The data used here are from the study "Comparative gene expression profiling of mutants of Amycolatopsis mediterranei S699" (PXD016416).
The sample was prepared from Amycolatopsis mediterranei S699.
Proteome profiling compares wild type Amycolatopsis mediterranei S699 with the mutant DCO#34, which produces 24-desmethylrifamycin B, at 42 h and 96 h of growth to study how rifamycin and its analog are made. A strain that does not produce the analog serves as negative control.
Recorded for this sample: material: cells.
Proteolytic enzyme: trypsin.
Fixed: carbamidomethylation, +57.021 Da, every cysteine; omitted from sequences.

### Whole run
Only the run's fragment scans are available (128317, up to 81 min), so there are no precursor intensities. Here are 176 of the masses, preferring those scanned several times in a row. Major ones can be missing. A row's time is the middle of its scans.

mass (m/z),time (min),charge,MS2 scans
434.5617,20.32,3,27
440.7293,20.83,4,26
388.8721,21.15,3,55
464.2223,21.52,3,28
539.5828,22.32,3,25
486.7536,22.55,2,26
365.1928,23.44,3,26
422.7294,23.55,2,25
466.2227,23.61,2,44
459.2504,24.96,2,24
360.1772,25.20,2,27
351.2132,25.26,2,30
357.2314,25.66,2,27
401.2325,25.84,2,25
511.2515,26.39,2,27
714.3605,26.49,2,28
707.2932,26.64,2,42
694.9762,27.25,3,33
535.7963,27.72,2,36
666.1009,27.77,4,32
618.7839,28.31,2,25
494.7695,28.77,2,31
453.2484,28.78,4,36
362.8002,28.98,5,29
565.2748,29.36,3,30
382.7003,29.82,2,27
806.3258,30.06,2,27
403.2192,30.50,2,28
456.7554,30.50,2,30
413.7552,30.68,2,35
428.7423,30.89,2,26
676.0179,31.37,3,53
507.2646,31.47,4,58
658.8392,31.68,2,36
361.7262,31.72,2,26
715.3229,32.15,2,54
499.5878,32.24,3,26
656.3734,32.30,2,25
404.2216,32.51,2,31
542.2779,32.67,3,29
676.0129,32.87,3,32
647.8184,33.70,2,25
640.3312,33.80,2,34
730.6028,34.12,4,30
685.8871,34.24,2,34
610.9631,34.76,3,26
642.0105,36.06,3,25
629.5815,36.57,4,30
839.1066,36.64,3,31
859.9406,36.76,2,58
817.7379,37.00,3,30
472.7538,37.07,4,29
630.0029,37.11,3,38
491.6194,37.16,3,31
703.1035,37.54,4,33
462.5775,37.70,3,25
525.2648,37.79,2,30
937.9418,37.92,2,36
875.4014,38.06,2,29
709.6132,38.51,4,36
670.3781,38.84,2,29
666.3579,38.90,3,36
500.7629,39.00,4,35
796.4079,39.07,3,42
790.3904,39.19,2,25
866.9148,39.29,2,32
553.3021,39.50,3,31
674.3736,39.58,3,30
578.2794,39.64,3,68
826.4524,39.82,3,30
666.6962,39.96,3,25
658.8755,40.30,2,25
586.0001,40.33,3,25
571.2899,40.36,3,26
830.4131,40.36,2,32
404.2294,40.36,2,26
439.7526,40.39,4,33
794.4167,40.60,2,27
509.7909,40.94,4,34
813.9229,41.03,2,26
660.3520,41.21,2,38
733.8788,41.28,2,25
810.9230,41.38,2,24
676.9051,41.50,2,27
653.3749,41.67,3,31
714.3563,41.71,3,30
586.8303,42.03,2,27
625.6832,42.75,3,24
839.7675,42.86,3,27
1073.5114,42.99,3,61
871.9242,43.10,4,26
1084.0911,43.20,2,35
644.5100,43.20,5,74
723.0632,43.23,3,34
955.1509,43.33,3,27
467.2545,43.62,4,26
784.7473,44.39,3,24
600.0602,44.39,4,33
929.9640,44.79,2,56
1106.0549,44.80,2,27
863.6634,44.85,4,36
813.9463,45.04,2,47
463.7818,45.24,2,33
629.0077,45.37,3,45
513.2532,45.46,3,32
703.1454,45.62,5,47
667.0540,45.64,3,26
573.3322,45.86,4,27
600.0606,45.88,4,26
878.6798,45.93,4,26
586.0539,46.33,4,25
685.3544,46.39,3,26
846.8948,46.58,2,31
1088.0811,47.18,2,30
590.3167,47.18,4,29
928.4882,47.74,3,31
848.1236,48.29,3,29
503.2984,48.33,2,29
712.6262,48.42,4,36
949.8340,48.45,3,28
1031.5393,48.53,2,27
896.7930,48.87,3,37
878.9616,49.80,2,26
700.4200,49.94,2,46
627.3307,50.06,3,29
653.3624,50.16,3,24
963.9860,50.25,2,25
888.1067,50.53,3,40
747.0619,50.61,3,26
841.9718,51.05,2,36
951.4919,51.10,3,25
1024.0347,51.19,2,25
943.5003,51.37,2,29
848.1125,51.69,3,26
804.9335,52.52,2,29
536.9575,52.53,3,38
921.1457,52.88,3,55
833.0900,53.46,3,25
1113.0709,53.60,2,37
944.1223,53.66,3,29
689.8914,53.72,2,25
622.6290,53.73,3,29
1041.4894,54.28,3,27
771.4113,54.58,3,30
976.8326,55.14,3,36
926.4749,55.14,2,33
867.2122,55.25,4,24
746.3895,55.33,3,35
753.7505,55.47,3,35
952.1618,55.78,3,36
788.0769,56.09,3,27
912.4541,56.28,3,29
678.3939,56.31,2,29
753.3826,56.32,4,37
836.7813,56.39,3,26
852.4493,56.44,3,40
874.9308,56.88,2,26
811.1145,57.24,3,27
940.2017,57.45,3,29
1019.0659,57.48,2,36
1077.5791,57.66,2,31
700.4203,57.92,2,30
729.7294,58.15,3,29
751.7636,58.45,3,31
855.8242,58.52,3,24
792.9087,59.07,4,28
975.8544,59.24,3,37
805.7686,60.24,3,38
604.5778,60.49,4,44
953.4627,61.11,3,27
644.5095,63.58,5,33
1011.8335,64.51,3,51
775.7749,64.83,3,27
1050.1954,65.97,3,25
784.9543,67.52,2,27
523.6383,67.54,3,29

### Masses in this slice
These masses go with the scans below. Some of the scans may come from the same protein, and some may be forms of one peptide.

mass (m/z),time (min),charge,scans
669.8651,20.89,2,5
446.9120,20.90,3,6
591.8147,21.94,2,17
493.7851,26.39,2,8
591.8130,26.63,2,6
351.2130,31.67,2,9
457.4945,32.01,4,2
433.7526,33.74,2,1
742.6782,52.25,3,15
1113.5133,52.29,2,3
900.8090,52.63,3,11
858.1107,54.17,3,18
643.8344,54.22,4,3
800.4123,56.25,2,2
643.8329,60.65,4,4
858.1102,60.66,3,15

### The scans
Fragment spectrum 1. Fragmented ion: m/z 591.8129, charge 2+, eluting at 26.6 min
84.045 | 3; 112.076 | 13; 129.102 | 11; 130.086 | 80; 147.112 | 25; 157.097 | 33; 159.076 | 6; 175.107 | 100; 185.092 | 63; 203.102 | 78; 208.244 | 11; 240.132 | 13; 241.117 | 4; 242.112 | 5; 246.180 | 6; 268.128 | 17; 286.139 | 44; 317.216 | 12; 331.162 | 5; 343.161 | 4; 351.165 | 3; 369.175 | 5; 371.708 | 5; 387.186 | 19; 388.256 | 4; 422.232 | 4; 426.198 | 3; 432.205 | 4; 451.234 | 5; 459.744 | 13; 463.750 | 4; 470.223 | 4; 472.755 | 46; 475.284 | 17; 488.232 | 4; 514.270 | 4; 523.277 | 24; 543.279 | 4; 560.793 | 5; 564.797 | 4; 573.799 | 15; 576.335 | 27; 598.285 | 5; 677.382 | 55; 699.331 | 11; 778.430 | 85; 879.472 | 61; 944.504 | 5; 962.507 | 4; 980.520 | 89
Top candidate: TTTTTTTSAAVK (prob. 99%)
Source protein: Membrane spanning protein (RAM_02195, A0A9R0NQV5)
Fragment ions: 129.102 [y1-H2O] | 130.086 [y1-NH3] | 147.112 [y1] | 159.076 [int SA] | 175.107 [a2] | 185.092 [b2-H2O] | 203.102 [b2] | 246.180 [y2] | 286.139 [b3-H2O] | 317.216 [y3] | 331.162 [int TSAA] | 387.186 [b4-H2O] | 388.256 [y4] | 475.284 [y5] | 488.232 [b5-H2O] | 576.335 [y6] | 677.382 [y7] | 778.430 [y8] | 879.472 [y9] | 962.507 [y10-H2O] | 980.520 [y10]

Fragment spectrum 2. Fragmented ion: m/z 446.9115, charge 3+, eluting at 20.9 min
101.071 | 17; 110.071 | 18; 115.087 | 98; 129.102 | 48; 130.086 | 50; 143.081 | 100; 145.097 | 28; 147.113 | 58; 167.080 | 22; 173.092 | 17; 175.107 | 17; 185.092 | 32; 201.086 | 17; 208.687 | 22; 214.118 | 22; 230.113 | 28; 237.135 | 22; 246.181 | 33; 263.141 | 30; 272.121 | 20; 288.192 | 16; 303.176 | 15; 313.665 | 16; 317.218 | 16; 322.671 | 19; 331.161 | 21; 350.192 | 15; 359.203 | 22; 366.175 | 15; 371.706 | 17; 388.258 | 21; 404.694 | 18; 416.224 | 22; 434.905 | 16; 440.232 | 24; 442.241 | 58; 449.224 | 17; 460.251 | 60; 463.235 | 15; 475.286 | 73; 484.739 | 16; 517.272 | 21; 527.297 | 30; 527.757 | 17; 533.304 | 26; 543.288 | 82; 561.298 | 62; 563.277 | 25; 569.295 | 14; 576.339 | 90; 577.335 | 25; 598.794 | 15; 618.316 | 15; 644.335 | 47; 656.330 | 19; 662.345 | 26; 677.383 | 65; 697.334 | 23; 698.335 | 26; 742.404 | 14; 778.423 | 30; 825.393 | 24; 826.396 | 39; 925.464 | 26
Compared with scan 1, this peptide measures about 156.10 Da heavier. Shared peaks include that scan's y1, y2, y3, y4, y5, y6, y7 and y8. Shifted by that mass: scan 1's b2 to 359.203 (b3 here).
Top candidate: RTTTTTTTSAAVK (prob. 99%)
Source protein: Membrane spanning protein (RAM_02195, A0A9R0NQV5)
Fragment ions: 129.102 [y1-H2O] | 130.086 [y1-NH3] | 147.113 [y1] | 230.113 [int SAA] | 246.181 [y2] | 317.218 [y3] | 322.671 [b6-H2O++] | 331.161 [int TSAA] | 359.203 [b3] | 388.258 [y4] | 442.241 [b4-H2O] | 460.251 [b4] | 475.286 [y5] | 533.304 [a5] | 543.288 [b5-H2O] | 561.298 [b5] | 576.339 [y6] | 644.335 [b6-H2O] | 662.345 [b6] | 677.383 [y7] | 778.423 [y8]
Probable second peptide in the scan: AAAAEVQEQHQR, charge 3, m/z 446.56; its peaks: 143.081 [b2] | 214.118 [b3] | 303.176 [y2] | 440.232 [y3] | 697.334 [y5] | 825.393 [y6]

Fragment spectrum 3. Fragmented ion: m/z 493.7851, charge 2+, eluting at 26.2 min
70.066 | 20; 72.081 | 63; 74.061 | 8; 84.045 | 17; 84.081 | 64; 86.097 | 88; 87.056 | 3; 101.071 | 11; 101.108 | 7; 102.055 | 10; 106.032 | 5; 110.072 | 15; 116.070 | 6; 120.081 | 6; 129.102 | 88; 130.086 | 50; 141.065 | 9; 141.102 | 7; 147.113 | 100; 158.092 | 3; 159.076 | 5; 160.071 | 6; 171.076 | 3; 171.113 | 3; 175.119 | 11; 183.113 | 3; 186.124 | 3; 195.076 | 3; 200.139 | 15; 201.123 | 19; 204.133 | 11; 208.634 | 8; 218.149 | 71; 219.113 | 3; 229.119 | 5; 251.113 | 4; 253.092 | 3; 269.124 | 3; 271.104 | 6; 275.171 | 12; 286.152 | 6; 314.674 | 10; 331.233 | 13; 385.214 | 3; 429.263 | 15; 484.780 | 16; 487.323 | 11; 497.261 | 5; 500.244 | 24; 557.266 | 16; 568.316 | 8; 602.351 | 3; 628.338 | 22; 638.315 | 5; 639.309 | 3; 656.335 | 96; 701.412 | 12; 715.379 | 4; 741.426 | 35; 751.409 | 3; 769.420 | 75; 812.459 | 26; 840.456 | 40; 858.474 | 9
Top candidate: ERVDGVLAK (prob. 99%)
Source protein: Membrane spanning protein (RAM_02195, A0A9R0NQV5)
Fragment ions: 72.081 [imm V] | 84.045 [imm E-H2O] | 84.081 [imm K-NH3] | 86.097 [imm L/I] | 101.108 [imm K] | 102.055 [a1] | 129.102 [y1-H2O] | 130.086 [y1-NH3] | 147.113 [y1] | 200.139 [y2-H2O] | 201.123 [y2-NH3] | 218.149 [y2] | 269.124 [b2-NH3] | 286.152 [b2] | 331.233 [y3] | 429.263 [y8++] | 484.780 [precursor-H2O++] | 487.323 [y5] | 500.244 [b4] | 557.266 [b5] | 602.351 [y6] | 628.338 [a6] | 639.309 [b6-NH3] | 656.335 [b6] | 701.412 [y7] | 741.426 [a7] | 751.409 [b7-H2O] | 769.420 [b7] | 812.459 [a8] | 840.456 [b8]

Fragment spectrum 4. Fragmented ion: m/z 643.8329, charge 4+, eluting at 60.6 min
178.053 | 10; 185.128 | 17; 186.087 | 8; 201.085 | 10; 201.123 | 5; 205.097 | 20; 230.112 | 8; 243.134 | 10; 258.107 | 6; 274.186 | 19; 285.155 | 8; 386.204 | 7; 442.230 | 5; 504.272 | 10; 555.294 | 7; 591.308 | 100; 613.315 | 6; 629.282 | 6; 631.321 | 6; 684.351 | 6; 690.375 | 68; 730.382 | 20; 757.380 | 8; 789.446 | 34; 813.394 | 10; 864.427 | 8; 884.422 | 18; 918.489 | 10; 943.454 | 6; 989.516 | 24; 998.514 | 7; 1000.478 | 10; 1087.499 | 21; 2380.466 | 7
Top candidate: AIEQLEEALTTAQGQAEVVSTEVR (prob. 99%)
Source protein: Membrane spanning protein (RAM_02195, A0A9R0NQV5)
Fragment ions: 185.128 [b2] | 186.087 [int QG] | 201.085 [int EA] | 230.112 [int EQ-CO] | 243.134 [int IE] | 258.107 [int EQ] | 274.186 [y2] | 386.204 [y3-NH3] | 442.230 [b4] | 504.272 [y4] | 591.308 [y5] | 684.351 [b6] | 690.375 [y6] | 789.446 [y7] | 813.394 [b7] | 884.422 [b8] | 918.489 [y8] | 989.516 [y9] | 1000.478 [y19-H2O++]

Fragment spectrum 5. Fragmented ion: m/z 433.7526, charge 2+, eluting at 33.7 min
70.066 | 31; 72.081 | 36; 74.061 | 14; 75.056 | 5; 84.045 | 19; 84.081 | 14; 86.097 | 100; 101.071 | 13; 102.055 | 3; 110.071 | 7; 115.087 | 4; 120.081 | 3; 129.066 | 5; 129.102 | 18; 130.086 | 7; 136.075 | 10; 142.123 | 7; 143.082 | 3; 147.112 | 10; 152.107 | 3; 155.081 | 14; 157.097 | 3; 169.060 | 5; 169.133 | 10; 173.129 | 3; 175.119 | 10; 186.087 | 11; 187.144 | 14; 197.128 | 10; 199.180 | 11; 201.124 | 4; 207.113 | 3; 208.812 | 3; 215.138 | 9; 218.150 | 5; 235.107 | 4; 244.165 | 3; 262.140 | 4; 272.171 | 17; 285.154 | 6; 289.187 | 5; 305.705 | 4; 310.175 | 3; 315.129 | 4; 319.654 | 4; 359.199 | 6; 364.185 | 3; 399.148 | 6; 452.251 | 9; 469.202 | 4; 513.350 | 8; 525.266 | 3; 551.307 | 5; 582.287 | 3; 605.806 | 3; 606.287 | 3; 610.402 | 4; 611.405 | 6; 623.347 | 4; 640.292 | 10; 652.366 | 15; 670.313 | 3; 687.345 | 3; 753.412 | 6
Top candidate: LTTVYAAK (prob. 99%)
Source protein: Cell wall-active antibiotics response LiaF-like C-terminal domain-containing protein (RAM_04505, A0A9R0NRM7)
Fragment ions: 72.081 [imm V] | 74.061 [imm T] | 84.081 [imm K-NH3] | 86.097 [imm L/I] | 115.087 [int AA-CO] | 129.102 [y1-H2O] | 130.086 [y1-NH3] | 136.075 [imm Y] | 143.082 [int AA] | 147.112 [y1] | 187.144 [a2] | 197.128 [b2-H2O] | 201.124 [y2-NH3] | 207.113 [int YA-CO] | 215.138 [b2] | 218.150 [y2] | 235.107 [int YA] | 289.187 [y3] | 364.185 [int TVY] | 452.251 [y4] | 652.366 [y6] | 753.412 [y7]

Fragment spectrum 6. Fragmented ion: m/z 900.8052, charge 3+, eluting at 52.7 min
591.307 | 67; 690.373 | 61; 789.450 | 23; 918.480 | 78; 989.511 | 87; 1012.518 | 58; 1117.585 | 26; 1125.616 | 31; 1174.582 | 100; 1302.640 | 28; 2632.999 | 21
Compared with scan 4, this peptide measures about 128.09 Da heavier. The peaks in common include scan 4's y5, y6, y7, y8 and y9. Shifted by that mass: scan 4's b8 to 1012.518 (b9 here).
Top candidate: KAIEQLEEALTTAQGQAEVVSTEVR (prob. 90%)
Source protein: Membrane spanning protein (RAM_02195, A0A9R0NQV5)
Fragment ions: 591.307 [y5] | 690.373 [y6] | 789.450 [y7] | 918.480 [y8] | 989.511 [y9] | 1012.518 [b9] | 1117.585 [y10] | 1125.616 [b10] | 1174.582 [y11] | 1302.640 [y12]

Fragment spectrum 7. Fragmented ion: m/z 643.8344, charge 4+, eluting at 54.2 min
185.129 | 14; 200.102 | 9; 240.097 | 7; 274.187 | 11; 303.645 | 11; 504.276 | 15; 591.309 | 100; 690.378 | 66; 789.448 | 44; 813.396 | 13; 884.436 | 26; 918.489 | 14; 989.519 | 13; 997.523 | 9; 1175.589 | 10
The same precursor as scan 4, but 6 min earlier. Shared peaks include that scan's b8, y2, y4, y5, y6, y7, y8 and y9.
Top candidate: AIEQLEEALTTAQGQAEVVSTEVR (prob. 90%)
Source protein: Membrane spanning protein (RAM_02195, A0A9R0NQV5)
Fragment ions: 185.129 [b2] | 200.102 [int AQ] | 274.187 [y2] | 504.276 [y4] | 591.309 [y5] | 690.378 [y6] | 789.448 [y7] | 813.396 [b7] | 884.436 [b8] | 918.489 [y8] | 989.519 [y9] | 997.523 [b9]

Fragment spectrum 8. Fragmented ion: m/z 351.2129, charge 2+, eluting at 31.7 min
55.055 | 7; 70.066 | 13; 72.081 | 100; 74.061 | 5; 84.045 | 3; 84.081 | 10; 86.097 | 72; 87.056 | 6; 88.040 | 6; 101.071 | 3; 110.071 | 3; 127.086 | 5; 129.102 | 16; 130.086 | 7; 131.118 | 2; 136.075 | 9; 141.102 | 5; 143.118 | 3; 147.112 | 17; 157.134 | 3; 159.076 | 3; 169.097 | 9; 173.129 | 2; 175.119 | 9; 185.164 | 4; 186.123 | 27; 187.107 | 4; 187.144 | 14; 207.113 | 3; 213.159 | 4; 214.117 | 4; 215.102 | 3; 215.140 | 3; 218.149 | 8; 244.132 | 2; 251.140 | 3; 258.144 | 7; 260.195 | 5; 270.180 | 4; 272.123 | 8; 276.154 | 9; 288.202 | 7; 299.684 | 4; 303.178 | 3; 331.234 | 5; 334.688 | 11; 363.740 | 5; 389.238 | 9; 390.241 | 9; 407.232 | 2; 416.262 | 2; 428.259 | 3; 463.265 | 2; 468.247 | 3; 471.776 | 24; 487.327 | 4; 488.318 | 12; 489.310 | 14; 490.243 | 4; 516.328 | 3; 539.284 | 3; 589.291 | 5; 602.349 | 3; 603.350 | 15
Relative to scan 3, the neutral mass is about 285.14 Da lighter. Shared peaks include that scan's y1, y2, y3, y5 and y6. Shifted by that mass: that scan's b4 to 215.102 (b2 here), b5 to 272.123 (b3 here).
Top candidate: VDGVLAK (prob. 98%)
Source protein: Membrane spanning protein (RAM_02195, A0A9R0NQV5)
Fragment ions: 72.081 [imm V] | 84.081 [imm K-NH3] | 86.097 [imm L/I] | 88.040 [imm D] | 129.102 [y1-H2O] | 130.086 [y1-NH3] | 147.112 [y1] | 185.164 [int VL-CO] | 187.107 [a2] | 213.159 [int VL] | 215.102 [b2] | 218.149 [y2] | 244.132 [a3] | 270.180 [int GVL] | 272.123 [b3] | 331.234 [y3] | 487.327 [y5] | 602.349 [y6]

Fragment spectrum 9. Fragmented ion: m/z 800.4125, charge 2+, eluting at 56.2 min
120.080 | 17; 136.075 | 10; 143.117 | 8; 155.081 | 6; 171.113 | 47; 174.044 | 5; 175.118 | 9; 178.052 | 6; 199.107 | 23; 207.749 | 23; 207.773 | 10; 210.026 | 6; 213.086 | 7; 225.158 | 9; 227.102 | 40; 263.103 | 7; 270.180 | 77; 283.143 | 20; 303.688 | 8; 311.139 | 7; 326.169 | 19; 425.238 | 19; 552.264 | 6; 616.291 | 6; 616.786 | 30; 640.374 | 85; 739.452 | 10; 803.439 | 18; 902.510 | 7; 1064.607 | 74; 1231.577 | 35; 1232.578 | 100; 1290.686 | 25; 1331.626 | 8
Top candidate: unidentified

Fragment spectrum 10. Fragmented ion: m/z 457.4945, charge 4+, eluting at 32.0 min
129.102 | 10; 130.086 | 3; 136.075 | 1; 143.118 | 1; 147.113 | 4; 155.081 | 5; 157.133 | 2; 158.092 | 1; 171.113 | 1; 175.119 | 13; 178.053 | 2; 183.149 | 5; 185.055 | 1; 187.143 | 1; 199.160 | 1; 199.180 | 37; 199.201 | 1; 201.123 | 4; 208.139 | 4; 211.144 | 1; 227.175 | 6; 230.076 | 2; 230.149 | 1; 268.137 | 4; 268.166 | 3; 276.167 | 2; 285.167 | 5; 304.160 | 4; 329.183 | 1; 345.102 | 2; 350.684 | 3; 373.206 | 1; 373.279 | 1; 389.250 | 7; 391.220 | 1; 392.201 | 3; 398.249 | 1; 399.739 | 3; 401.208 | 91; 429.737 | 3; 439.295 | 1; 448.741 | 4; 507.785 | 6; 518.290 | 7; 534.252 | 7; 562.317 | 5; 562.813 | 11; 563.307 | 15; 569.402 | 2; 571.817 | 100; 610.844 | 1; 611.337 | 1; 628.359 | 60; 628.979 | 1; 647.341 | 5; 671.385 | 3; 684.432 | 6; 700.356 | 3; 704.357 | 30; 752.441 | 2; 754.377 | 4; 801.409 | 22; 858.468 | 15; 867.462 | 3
Top candidate: no confident match
A peptide near this m/z would explain some peaks: IPGLTEER, charge 2, m/z 457.75; its peaks: 175.119 [y1] | 211.144 [b2] | 268.166 [b3] | 304.160 [y2] | 534.252 [y4] | 611.337 [b6] | 704.357 [y6] | 801.409 [y7]

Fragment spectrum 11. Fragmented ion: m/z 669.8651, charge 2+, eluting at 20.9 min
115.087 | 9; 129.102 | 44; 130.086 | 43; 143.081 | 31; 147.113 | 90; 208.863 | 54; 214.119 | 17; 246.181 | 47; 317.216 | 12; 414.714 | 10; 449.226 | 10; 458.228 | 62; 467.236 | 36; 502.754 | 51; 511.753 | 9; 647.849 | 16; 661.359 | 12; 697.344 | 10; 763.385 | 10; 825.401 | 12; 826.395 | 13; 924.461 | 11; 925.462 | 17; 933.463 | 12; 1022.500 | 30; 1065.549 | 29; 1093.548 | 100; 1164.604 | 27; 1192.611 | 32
The same neutral mass as scan 2, in a different charge state and at about the same time. The peaks in common include scan 2's y1, y2 and y3.
Top candidate: RTTTTTTTSAAVK (prob. 90%)
Source protein: Membrane spanning protein (RAM_02195, A0A9R0NQV5)
Fragment ions: 115.087 [int AA-CO] | 129.102 [y1-H2O] | 130.086 [y1-NH3] | 143.081 [int AA] | 147.113 [y1] | 246.181 [y2] | 317.216 [y3] | 467.236 [b9-H2O++] | 502.754 [b10-H2O++] | 511.753 [b10++] | 661.359 [precursor-NH3++] | 763.385 [b7] | 933.463 [b9-H2O] | 1022.500 [b10] | 1065.549 [a11] | 1093.548 [b11] | 1164.604 [y12-H2O] | 1192.611 [b12]

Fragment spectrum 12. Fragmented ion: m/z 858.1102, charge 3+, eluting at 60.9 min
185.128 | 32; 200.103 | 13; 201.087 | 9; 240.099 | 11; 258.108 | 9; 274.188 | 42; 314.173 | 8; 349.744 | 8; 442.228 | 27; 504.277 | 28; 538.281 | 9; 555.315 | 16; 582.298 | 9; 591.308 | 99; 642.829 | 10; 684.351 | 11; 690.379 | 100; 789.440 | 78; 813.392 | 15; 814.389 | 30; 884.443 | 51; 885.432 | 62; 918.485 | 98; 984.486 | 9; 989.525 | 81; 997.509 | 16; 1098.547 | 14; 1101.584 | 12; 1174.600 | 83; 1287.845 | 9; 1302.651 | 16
The same neutral mass as scan 7, at another charge, but 7 min later. The peaks in common include that scan's b9, y2, y4, y5, y6, y7, y8 and y9.
Top candidate: AIEQLEEALTTAQGQAEVVSTEVR (prob. 99%)
Source protein: Membrane spanning protein (RAM_02195, A0A9R0NQV5)
Fragment ions: 185.128 [b2] | 200.103 [int AQ] | 201.087 [int EA] | 240.099 [int EQ-H2O] | 258.108 [int EQ] | 274.188 [y2] | 314.173 [b3] | 442.228 [b4] | 504.277 [y4] | 538.281 [b5-NH3] | 555.315 [b5] | 591.308 [y5] | 642.829 [y12-H2O++] | 684.351 [b6] | 690.379 [y6] | 789.440 [y7] | 813.392 [b7] | 884.443 [b8] | 918.485 [y8] | 989.525 [y9] | 997.509 [b9] | 1098.547 [b10] | 1174.600 [y11] | 1302.651 [y12]

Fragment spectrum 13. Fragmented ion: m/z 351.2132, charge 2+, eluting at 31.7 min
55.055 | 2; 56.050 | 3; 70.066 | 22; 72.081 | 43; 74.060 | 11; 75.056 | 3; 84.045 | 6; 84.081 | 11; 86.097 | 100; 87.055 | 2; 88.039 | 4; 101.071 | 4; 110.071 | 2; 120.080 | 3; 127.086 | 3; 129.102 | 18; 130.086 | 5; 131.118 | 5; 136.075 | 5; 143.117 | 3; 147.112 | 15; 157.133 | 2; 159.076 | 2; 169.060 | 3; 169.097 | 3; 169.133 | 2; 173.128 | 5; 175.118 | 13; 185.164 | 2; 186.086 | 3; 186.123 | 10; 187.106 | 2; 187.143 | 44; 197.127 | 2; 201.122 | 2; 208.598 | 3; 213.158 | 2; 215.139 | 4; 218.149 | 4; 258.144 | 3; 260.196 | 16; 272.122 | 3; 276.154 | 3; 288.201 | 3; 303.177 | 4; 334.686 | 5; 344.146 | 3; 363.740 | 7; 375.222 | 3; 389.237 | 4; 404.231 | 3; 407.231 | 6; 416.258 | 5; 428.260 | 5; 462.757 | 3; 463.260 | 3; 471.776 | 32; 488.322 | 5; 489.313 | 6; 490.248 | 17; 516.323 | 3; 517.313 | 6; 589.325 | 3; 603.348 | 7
Same precursor as scan 8 and at about the same time. Shared peaks include that scan's b3, y1 and y2.
Top candidate: VDGVLAK (prob. 70%)
Source protein: Membrane spanning protein (RAM_02195, A0A9R0NQV5), if the peptide is right
Fragment ions: 72.081 [imm V] | 84.081 [imm K-NH3] | 86.097 [imm L/I] | 88.039 [imm D] | 129.102 [y1-H2O] | 130.086 [y1-NH3] | 147.112 [y1] | 187.106 [a2] | 201.122 [y2-NH3] | 218.149 [y2] | 272.122 [b3]

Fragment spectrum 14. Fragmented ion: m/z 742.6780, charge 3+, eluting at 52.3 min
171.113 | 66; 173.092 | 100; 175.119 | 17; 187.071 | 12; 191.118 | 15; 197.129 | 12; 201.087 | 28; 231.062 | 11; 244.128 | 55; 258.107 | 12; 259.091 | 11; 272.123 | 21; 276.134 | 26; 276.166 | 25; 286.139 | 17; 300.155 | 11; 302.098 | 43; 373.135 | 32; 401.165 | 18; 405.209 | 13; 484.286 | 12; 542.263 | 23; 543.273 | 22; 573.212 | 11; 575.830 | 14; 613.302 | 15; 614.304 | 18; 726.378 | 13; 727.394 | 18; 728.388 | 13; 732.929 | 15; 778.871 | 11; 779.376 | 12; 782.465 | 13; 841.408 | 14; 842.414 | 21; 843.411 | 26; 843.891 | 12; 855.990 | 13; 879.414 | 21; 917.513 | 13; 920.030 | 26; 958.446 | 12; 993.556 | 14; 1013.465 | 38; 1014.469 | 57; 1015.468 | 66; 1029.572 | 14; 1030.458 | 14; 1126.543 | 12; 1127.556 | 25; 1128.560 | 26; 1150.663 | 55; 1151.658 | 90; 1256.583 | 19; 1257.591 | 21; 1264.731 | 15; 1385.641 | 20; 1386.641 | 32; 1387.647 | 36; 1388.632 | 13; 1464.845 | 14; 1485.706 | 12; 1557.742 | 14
Top candidate: VADDAAEAVEELGDDLAHETR (prob. 99%)
Source protein: Membrane spanning protein (RAM_02195, A0A9R0NQV5)
Fragment ions: 171.113 [b2] | 175.119 [y1] | 276.166 [y2] | 286.139 [b3] | 401.165 [b4] | 405.209 [y3] | 542.263 [y4] | 613.302 [y5] | 726.378 [y6] | 841.408 [y7] | 1013.465 [y9] | 1126.543 [y10]

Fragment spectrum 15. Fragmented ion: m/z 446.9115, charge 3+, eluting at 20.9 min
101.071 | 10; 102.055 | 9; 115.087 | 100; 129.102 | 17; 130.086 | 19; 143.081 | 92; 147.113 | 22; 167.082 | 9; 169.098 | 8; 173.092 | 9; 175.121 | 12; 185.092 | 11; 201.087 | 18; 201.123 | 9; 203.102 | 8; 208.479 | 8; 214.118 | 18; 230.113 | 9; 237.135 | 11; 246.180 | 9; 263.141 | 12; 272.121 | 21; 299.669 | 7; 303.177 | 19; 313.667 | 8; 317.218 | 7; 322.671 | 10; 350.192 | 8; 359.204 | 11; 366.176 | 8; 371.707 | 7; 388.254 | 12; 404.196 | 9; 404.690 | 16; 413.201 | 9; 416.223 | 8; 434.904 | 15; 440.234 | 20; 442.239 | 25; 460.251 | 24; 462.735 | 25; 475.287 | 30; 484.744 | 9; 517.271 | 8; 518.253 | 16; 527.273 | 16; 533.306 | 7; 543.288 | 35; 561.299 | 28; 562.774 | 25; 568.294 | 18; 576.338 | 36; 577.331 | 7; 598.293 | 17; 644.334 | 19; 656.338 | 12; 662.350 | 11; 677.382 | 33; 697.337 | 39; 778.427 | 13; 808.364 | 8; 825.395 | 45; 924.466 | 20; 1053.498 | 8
The same precursor as scan 2 and at about the same time. Recurring here: that scan's y1, y2, y3, y4, y5, y6, y7 and y8.
Top candidate: RTTTTTTTSAAVK (prob. 99%)
Source protein: Membrane spanning protein (RAM_02195, A0A9R0NQV5)
Fragment ions: 129.102 [y1-H2O] | 130.086 [y1-NH3] | 147.113 [y1] | 230.113 [int SAA] | 246.180 [y2] | 317.218 [y3] | 322.671 [b6-H2O++] | 359.204 [b3] | 388.254 [y4] | 442.239 [b4-H2O] | 460.251 [b4] | 475.287 [y5] | 533.306 [a5] | 543.288 [b5-H2O] | 561.299 [b5] | 576.338 [y6] | 644.334 [b6-H2O] | 662.350 [b6] | 677.382 [y7] | 778.427 [y8]
Probable second peptide in the scan: AAAAEVQEQHQR, charge 3, m/z 446.56; its peaks: 143.081 [b2] | 214.118 [b3] | 303.177 [y2] | 440.234 [y3] | 568.294 [y4] | 697.337 [y5] | 825.395 [y6] | 924.466 [y7]

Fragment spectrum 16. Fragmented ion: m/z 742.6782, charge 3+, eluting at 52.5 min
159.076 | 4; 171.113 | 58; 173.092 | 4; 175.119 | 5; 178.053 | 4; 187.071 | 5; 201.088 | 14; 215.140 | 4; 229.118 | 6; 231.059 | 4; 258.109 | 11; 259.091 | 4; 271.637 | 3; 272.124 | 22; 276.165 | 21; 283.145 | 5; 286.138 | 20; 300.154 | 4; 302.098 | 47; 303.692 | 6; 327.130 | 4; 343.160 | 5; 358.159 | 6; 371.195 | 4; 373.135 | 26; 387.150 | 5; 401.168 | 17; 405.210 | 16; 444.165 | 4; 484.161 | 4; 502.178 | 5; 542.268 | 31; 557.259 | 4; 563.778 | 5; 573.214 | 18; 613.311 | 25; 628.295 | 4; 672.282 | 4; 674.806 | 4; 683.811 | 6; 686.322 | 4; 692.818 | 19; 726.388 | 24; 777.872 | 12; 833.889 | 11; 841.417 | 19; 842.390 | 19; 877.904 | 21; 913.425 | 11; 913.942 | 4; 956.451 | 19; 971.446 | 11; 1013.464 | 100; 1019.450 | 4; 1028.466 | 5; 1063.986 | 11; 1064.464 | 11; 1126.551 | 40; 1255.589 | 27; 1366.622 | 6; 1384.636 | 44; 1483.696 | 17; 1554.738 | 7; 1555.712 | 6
The same precursor as scan 14 and at about the same time. The peaks in common include that scan's y2, y3, y4, y5, y6, y7, y9 and y10.
Top candidate: VADDAAEAVEELGDDLAHETR (prob. 99%)
Source protein: Membrane spanning protein (RAM_02195, A0A9R0NQV5)
Fragment ions: 159.076 [int AD-CO] | 171.113 [b2] | 173.092 [int AE-CO] | 175.119 [y1] | 187.071 [int AD] | 201.088 [int AE] | 229.118 [int VE] | 231.059 [int DD] | 258.109 [int DAA] | 259.091 [int EE] | 271.637 [y4++] | 272.124 [int AAE] | 276.165 [y2] | 286.138 [b3] | 300.154 [int EAV] | 302.098 [int ADD] | 343.160 [int AAEA] | 358.159 [int VEE] | 371.195 [int AEAV] | 373.135 [int ADDA] | 387.150 [int DAAE] | 401.168 [b4] | 405.210 [y3] | 542.268 [y4] | 563.778 [y10++] | 613.311 [y5] | 628.295 [y11++] | 672.282 [b7] | 683.811 [y12-H2O++] | 692.818 [y12++] | 726.388 [y6] | 777.872 [y14++] | 833.889 [y15-NH3++] | 841.417 [y7] | 842.390 [b9] | 877.904 [y16++] | 913.425 [y17++] | 956.451 [y8] | 971.446 [b10] | 1013.464 [y9] | 1019.450 [y19-H2O++] | 1028.466 [y19++] | 1063.986 [y20++] | 1126.551 [y10] | 1255.589 [y11] | 1366.622 [y12-H2O] | 1384.636 [y12] | 1483.696 [y13] | 1554.738 [y14]

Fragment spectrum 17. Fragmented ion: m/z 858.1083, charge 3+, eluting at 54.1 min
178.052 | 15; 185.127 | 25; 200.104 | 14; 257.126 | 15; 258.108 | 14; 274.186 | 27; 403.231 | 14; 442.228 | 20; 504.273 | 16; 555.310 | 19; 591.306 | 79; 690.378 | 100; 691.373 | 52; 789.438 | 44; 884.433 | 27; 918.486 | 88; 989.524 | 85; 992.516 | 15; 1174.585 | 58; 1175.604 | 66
Same neutral mass as scan 4, at another charge, but 7 min earlier. Recurring here: scan 4's b8, y2, y4, y5, y6, y7, y8 and y9.
Top candidate: AIEQLEEALTTAQGQAEVVSTEVR (prob. 99%)
Source protein: Membrane spanning protein (RAM_02195, A0A9R0NQV5)
Fragment ions: 185.127 [b2] | 200.104 [int AQ] | 258.108 [int EQ] | 274.186 [y2] | 403.231 [y3] | 442.228 [b4] | 504.273 [y4] | 555.310 [b5] | 591.306 [y5] | 690.378 [y6] | 789.438 [y7] | 884.433 [b8] | 918.486 [y8] | 989.524 [y9] | 1174.585 [y11]

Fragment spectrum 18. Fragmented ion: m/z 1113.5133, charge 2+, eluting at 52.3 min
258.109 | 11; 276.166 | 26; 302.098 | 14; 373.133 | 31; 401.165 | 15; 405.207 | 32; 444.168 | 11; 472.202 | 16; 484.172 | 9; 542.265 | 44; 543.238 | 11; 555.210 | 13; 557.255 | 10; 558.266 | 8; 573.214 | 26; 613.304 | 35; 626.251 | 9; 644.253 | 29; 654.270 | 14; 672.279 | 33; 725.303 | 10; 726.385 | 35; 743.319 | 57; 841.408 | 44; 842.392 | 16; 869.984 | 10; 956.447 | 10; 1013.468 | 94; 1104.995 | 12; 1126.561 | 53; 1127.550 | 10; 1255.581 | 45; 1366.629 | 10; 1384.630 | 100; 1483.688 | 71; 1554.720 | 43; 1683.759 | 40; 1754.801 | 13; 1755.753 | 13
Same neutral mass as scan 14, at another charge and at about the same time. The peaks in common include that scan's y2, y3, y4, y5, y6, y7, y9 and y10.
Top candidate: VADDAAEAVEELGDDLAHETR (prob. 99%)
Source protein: Membrane spanning protein (RAM_02195, A0A9R0NQV5)
Fragment ions: 258.109 [int DAA] | 276.166 [y2] | 302.098 [int ADD] | 373.133 [int ADDA] | 401.165 [b4] | 405.207 [y3] | 472.202 [b5] | 542.265 [y4] | 543.238 [b6] | 613.304 [y5] | 654.270 [b7-H2O] | 672.279 [b7] | 725.303 [b8-H2O] | 726.385 [y6] | 743.319 [b8] | 841.408 [y7] | 842.392 [b9] | 956.447 [y8] | 1013.468 [y9] | 1104.995 [precursor-NH3++] | 1126.561 [y10] | 1255.581 [y11] | 1366.629 [y12-H2O] | 1384.630 [y12] | 1483.688 [y13] | 1554.720 [y14] | 1683.759 [y15] | 1754.801 [y16]

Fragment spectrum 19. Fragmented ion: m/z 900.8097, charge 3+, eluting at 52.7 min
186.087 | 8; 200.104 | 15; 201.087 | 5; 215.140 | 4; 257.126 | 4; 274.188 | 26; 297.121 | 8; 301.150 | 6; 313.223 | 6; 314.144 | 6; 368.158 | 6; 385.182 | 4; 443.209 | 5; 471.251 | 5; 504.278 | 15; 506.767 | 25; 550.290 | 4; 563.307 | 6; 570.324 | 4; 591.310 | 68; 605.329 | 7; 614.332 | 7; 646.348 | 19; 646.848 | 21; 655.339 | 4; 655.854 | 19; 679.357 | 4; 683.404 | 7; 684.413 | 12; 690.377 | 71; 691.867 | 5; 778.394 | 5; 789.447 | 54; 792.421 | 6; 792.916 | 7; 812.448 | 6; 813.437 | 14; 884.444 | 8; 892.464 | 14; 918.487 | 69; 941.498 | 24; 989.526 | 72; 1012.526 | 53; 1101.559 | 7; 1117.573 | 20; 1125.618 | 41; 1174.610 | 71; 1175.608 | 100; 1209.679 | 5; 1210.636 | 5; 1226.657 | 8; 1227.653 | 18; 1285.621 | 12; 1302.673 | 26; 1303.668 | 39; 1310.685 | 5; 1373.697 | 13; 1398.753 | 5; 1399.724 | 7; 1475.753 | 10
Same precursor as scan 6 and at about the same time. Shared peaks include scan 6's b9, b10, y5, y6, y7, y8, y9 and y10.
Top candidate: KAIEQLEEALTTAQGQAEVVSTEVR (prob. 99%)
Source protein: Membrane spanning protein (RAM_02195, A0A9R0NQV5)
Fragment ions: 186.087 [int QG] | 200.104 [int AQ] | 201.087 [int EA] | 215.140 [int LT] | 257.126 [int AQG] | 274.188 [y2] | 301.150 [int TAQ] | 313.223 [b3] | 314.144 [int QGQ] | 385.182 [int AQGQ] | 471.251 [b8++] | 504.278 [y4] | 506.767 [b9++] | 550.290 [y10-H2O++] | 563.307 [b10++] | 570.324 [b5] | 591.310 [y5] | 605.329 [b11-NH3++] | 655.854 [b12-NH3++] | 683.404 [b6] | 690.377 [y6] | 789.447 [y7] | 792.421 [b15++] | 792.916 [b15++ isotope] | 812.448 [b7] | 918.487 [y8] | 941.498 [b8] | 989.526 [y9] | 1012.526 [b9] | 1117.573 [y10] | 1125.618 [b10] | 1174.610 [y11] | 1175.608 [y11 isotope] | 1226.657 [b11] | 1285.621 [y12-NH3] | 1302.673 [y12] | 1303.668 [y12 isotope] | 1310.685 [b12-NH3] | 1373.697 [y13] | 1398.753 [b13]

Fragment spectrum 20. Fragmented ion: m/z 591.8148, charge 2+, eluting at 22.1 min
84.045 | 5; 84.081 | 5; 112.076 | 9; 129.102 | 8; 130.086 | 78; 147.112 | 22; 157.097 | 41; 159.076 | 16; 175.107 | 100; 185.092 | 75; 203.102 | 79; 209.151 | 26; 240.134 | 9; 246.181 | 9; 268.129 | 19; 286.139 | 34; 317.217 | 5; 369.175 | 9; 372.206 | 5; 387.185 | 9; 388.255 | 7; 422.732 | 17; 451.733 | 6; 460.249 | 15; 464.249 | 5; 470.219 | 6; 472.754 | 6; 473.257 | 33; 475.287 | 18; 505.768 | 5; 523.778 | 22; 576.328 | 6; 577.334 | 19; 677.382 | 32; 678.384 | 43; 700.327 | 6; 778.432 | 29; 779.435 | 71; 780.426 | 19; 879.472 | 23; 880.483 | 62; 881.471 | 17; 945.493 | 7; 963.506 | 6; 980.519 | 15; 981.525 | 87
The same precursor as scan 1, but 5 min earlier. The peaks in common include that scan's y3, y4, y5, y6, y7, y8, y9 and y10.
Top candidate: TTTTTTTSAAVK (prob. 99%)
Source protein: Membrane spanning protein (RAM_02195, A0A9R0NQV5)
Fragment ions: 84.081 [imm K-NH3] | 129.102 [y1-H2O] | 130.086 [y1-NH3] | 147.112 [y1] | 159.076 [int SA] | 175.107 [a2] | 185.092 [b2-H2O] | 203.102 [b2] | 246.181 [y2] | 286.139 [b3-H2O] | 317.217 [y3] | 387.185 [b4-H2O] | 388.255 [y4] | 475.287 [y5] | 576.328 [y6] | 677.382 [y7] | 778.432 [y8] | 879.472 [y9] | 963.506 [y10-NH3] | 980.519 [y10]

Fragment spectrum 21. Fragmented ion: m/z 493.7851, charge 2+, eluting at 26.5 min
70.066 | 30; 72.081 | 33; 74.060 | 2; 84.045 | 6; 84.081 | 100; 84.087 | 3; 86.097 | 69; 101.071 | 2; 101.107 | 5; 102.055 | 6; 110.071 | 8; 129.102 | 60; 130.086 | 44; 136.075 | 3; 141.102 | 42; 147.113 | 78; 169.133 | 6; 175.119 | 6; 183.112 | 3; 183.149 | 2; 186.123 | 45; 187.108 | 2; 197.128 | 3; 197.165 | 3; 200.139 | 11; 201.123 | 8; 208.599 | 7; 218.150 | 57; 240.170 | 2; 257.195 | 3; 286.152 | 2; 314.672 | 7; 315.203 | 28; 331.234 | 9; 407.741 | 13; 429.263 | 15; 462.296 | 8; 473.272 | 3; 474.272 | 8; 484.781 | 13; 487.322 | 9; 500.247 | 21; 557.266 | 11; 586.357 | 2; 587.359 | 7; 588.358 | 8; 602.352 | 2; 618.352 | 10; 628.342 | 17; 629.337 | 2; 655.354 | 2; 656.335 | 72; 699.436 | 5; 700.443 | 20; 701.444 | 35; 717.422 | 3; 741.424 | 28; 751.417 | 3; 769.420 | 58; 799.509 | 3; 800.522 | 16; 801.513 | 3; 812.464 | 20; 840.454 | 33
The same precursor as scan 3 and at about the same time. Recurring here: that scan's b7, b8, y1, y2, y3, y5, y6 and y8++.
Top candidate: ERVDGVLAK (prob. 99%)
Source protein: Membrane spanning protein (RAM_02195, A0A9R0NQV5)
Fragment ions: 72.081 [imm V] | 84.045 [imm E-H2O] | 84.081 [imm K-NH3] | 86.097 [imm L/I] | 101.107 [imm K] | 102.055 [a1] | 129.102 [y1-H2O] | 130.086 [y1-NH3] | 147.113 [y1] | 200.139 [y2-H2O] | 201.123 [y2-NH3] | 218.150 [y2] | 286.152 [b2] | 331.234 [y3] | 429.263 [y8++] | 484.781 [precursor-H2O++] | 487.322 [y5] | 500.247 [b4] | 557.266 [b5] | 602.352 [y6] | 628.342 [a6] | 656.335 [b6] | 741.424 [a7] | 751.417 [b7-H2O] | 769.420 [b7] | 812.464 [a8] | 840.454 [b8]

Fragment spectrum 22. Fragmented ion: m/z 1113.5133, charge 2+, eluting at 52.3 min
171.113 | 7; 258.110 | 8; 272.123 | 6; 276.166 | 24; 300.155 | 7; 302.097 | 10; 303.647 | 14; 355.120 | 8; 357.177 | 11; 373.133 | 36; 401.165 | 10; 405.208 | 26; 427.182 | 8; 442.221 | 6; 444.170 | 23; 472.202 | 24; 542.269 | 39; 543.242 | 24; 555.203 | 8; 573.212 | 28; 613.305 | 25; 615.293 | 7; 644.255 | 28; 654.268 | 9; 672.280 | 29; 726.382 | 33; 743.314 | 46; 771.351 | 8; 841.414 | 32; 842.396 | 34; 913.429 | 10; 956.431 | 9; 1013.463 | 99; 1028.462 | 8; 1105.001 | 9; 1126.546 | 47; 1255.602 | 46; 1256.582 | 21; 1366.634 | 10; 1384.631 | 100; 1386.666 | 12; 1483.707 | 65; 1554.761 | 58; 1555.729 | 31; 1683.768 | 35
The same precursor as scan 18 and at about the same time. Recurring here: scan 18's y7, y8, y9, y10, y11, y12, y13 and y15.
Top candidate: VADDAAEAVEELGDDLAHETR (prob. 99%)
Source protein: Membrane spanning protein (RAM_02195, A0A9R0NQV5)
Fragment ions: 171.113 [b2] | 258.110 [int DAA] | 272.123 [int AAE] | 276.166 [y2] | 300.155 [int EAV] | 302.097 [int ADD] | 373.133 [int ADDA] | 401.165 [b4] | 405.208 [y3] | 472.202 [b5] | 542.269 [y4] | 543.242 [b6] | 613.305 [y5] | 654.268 [b7-H2O] | 672.280 [b7] | 726.382 [y6] | 743.314 [b8] | 841.414 [y7] | 842.396 [b9] | 913.429 [y17++] | 956.431 [y8] | 1013.463 [y9] | 1028.462 [y19++] | 1105.001 [precursor-NH3++] | 1126.546 [y10] | 1255.602 [y11] | 1366.634 [y12-H2O] | 1384.631 [y12] | 1483.707 [y13] | 1554.761 [y14] | 1683.768 [y15]

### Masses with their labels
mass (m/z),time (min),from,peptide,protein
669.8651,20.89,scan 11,RTTTTTTTSAAVK,Membrane spanning protein (A0A9R0NQV5)
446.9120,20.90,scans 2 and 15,RTTTTTTTSAAVK,Membrane spanning protein (A0A9R0NQV5)
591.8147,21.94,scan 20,TTTTTTTSAAVK,Membrane spanning protein (A0A9R0NQV5)
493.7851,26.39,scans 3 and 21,ERVDGVLAK,Membrane spanning protein (A0A9R0NQV5)
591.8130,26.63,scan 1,TTTTTTTSAAVK,Membrane spanning protein (A0A9R0NQV5)
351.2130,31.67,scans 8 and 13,VDGVLAK,Membrane spanning protein (A0A9R0NQV5)
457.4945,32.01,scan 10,unassigned,-
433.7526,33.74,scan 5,LTTVYAAK,Cell wall-active antibiotics response LiaF-like C-terminal domain-containing protein (A0A9R0NRM7)
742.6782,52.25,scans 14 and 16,VADDAAEAVEELGDDLAHETR,Membrane spanning protein (A0A9R0NQV5)
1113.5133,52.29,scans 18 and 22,VADDAAEAVEELGDDLAHETR,Membrane spanning protein (A0A9R0NQV5)
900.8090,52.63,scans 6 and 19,KAIEQLEEALTTAQGQAEVVSTEVR,Membrane spanning protein (A0A9R0NQV5)
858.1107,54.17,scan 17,AIEQLEEALTTAQGQAEVVSTEVR,Membrane spanning protein (A0A9R0NQV5)
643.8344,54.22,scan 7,AIEQLEEALTTAQGQAEVVSTEVR,Membrane spanning protein (A0A9R0NQV5)
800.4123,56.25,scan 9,unassigned,-
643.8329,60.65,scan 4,AIEQLEEALTTAQGQAEVVSTEVR,Membrane spanning protein (A0A9R0NQV5)
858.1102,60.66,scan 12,AIEQLEEALTTAQGQAEVVSTEVR,Membrane spanning protein (A0A9R0NQV5)

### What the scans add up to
- Scans 1, 2, 3, 4, 6, 7, 8, 11, 12, 14, 15, 16, 17, 18, 19, 20, 21 and 22: 7 peptides of Membrane spanning protein (RAM_02195, A0A9R0NQV5). These scans cover residues 116-149, 168-188 and 208-220 of its 229 residues. Scan 13 may belong here too.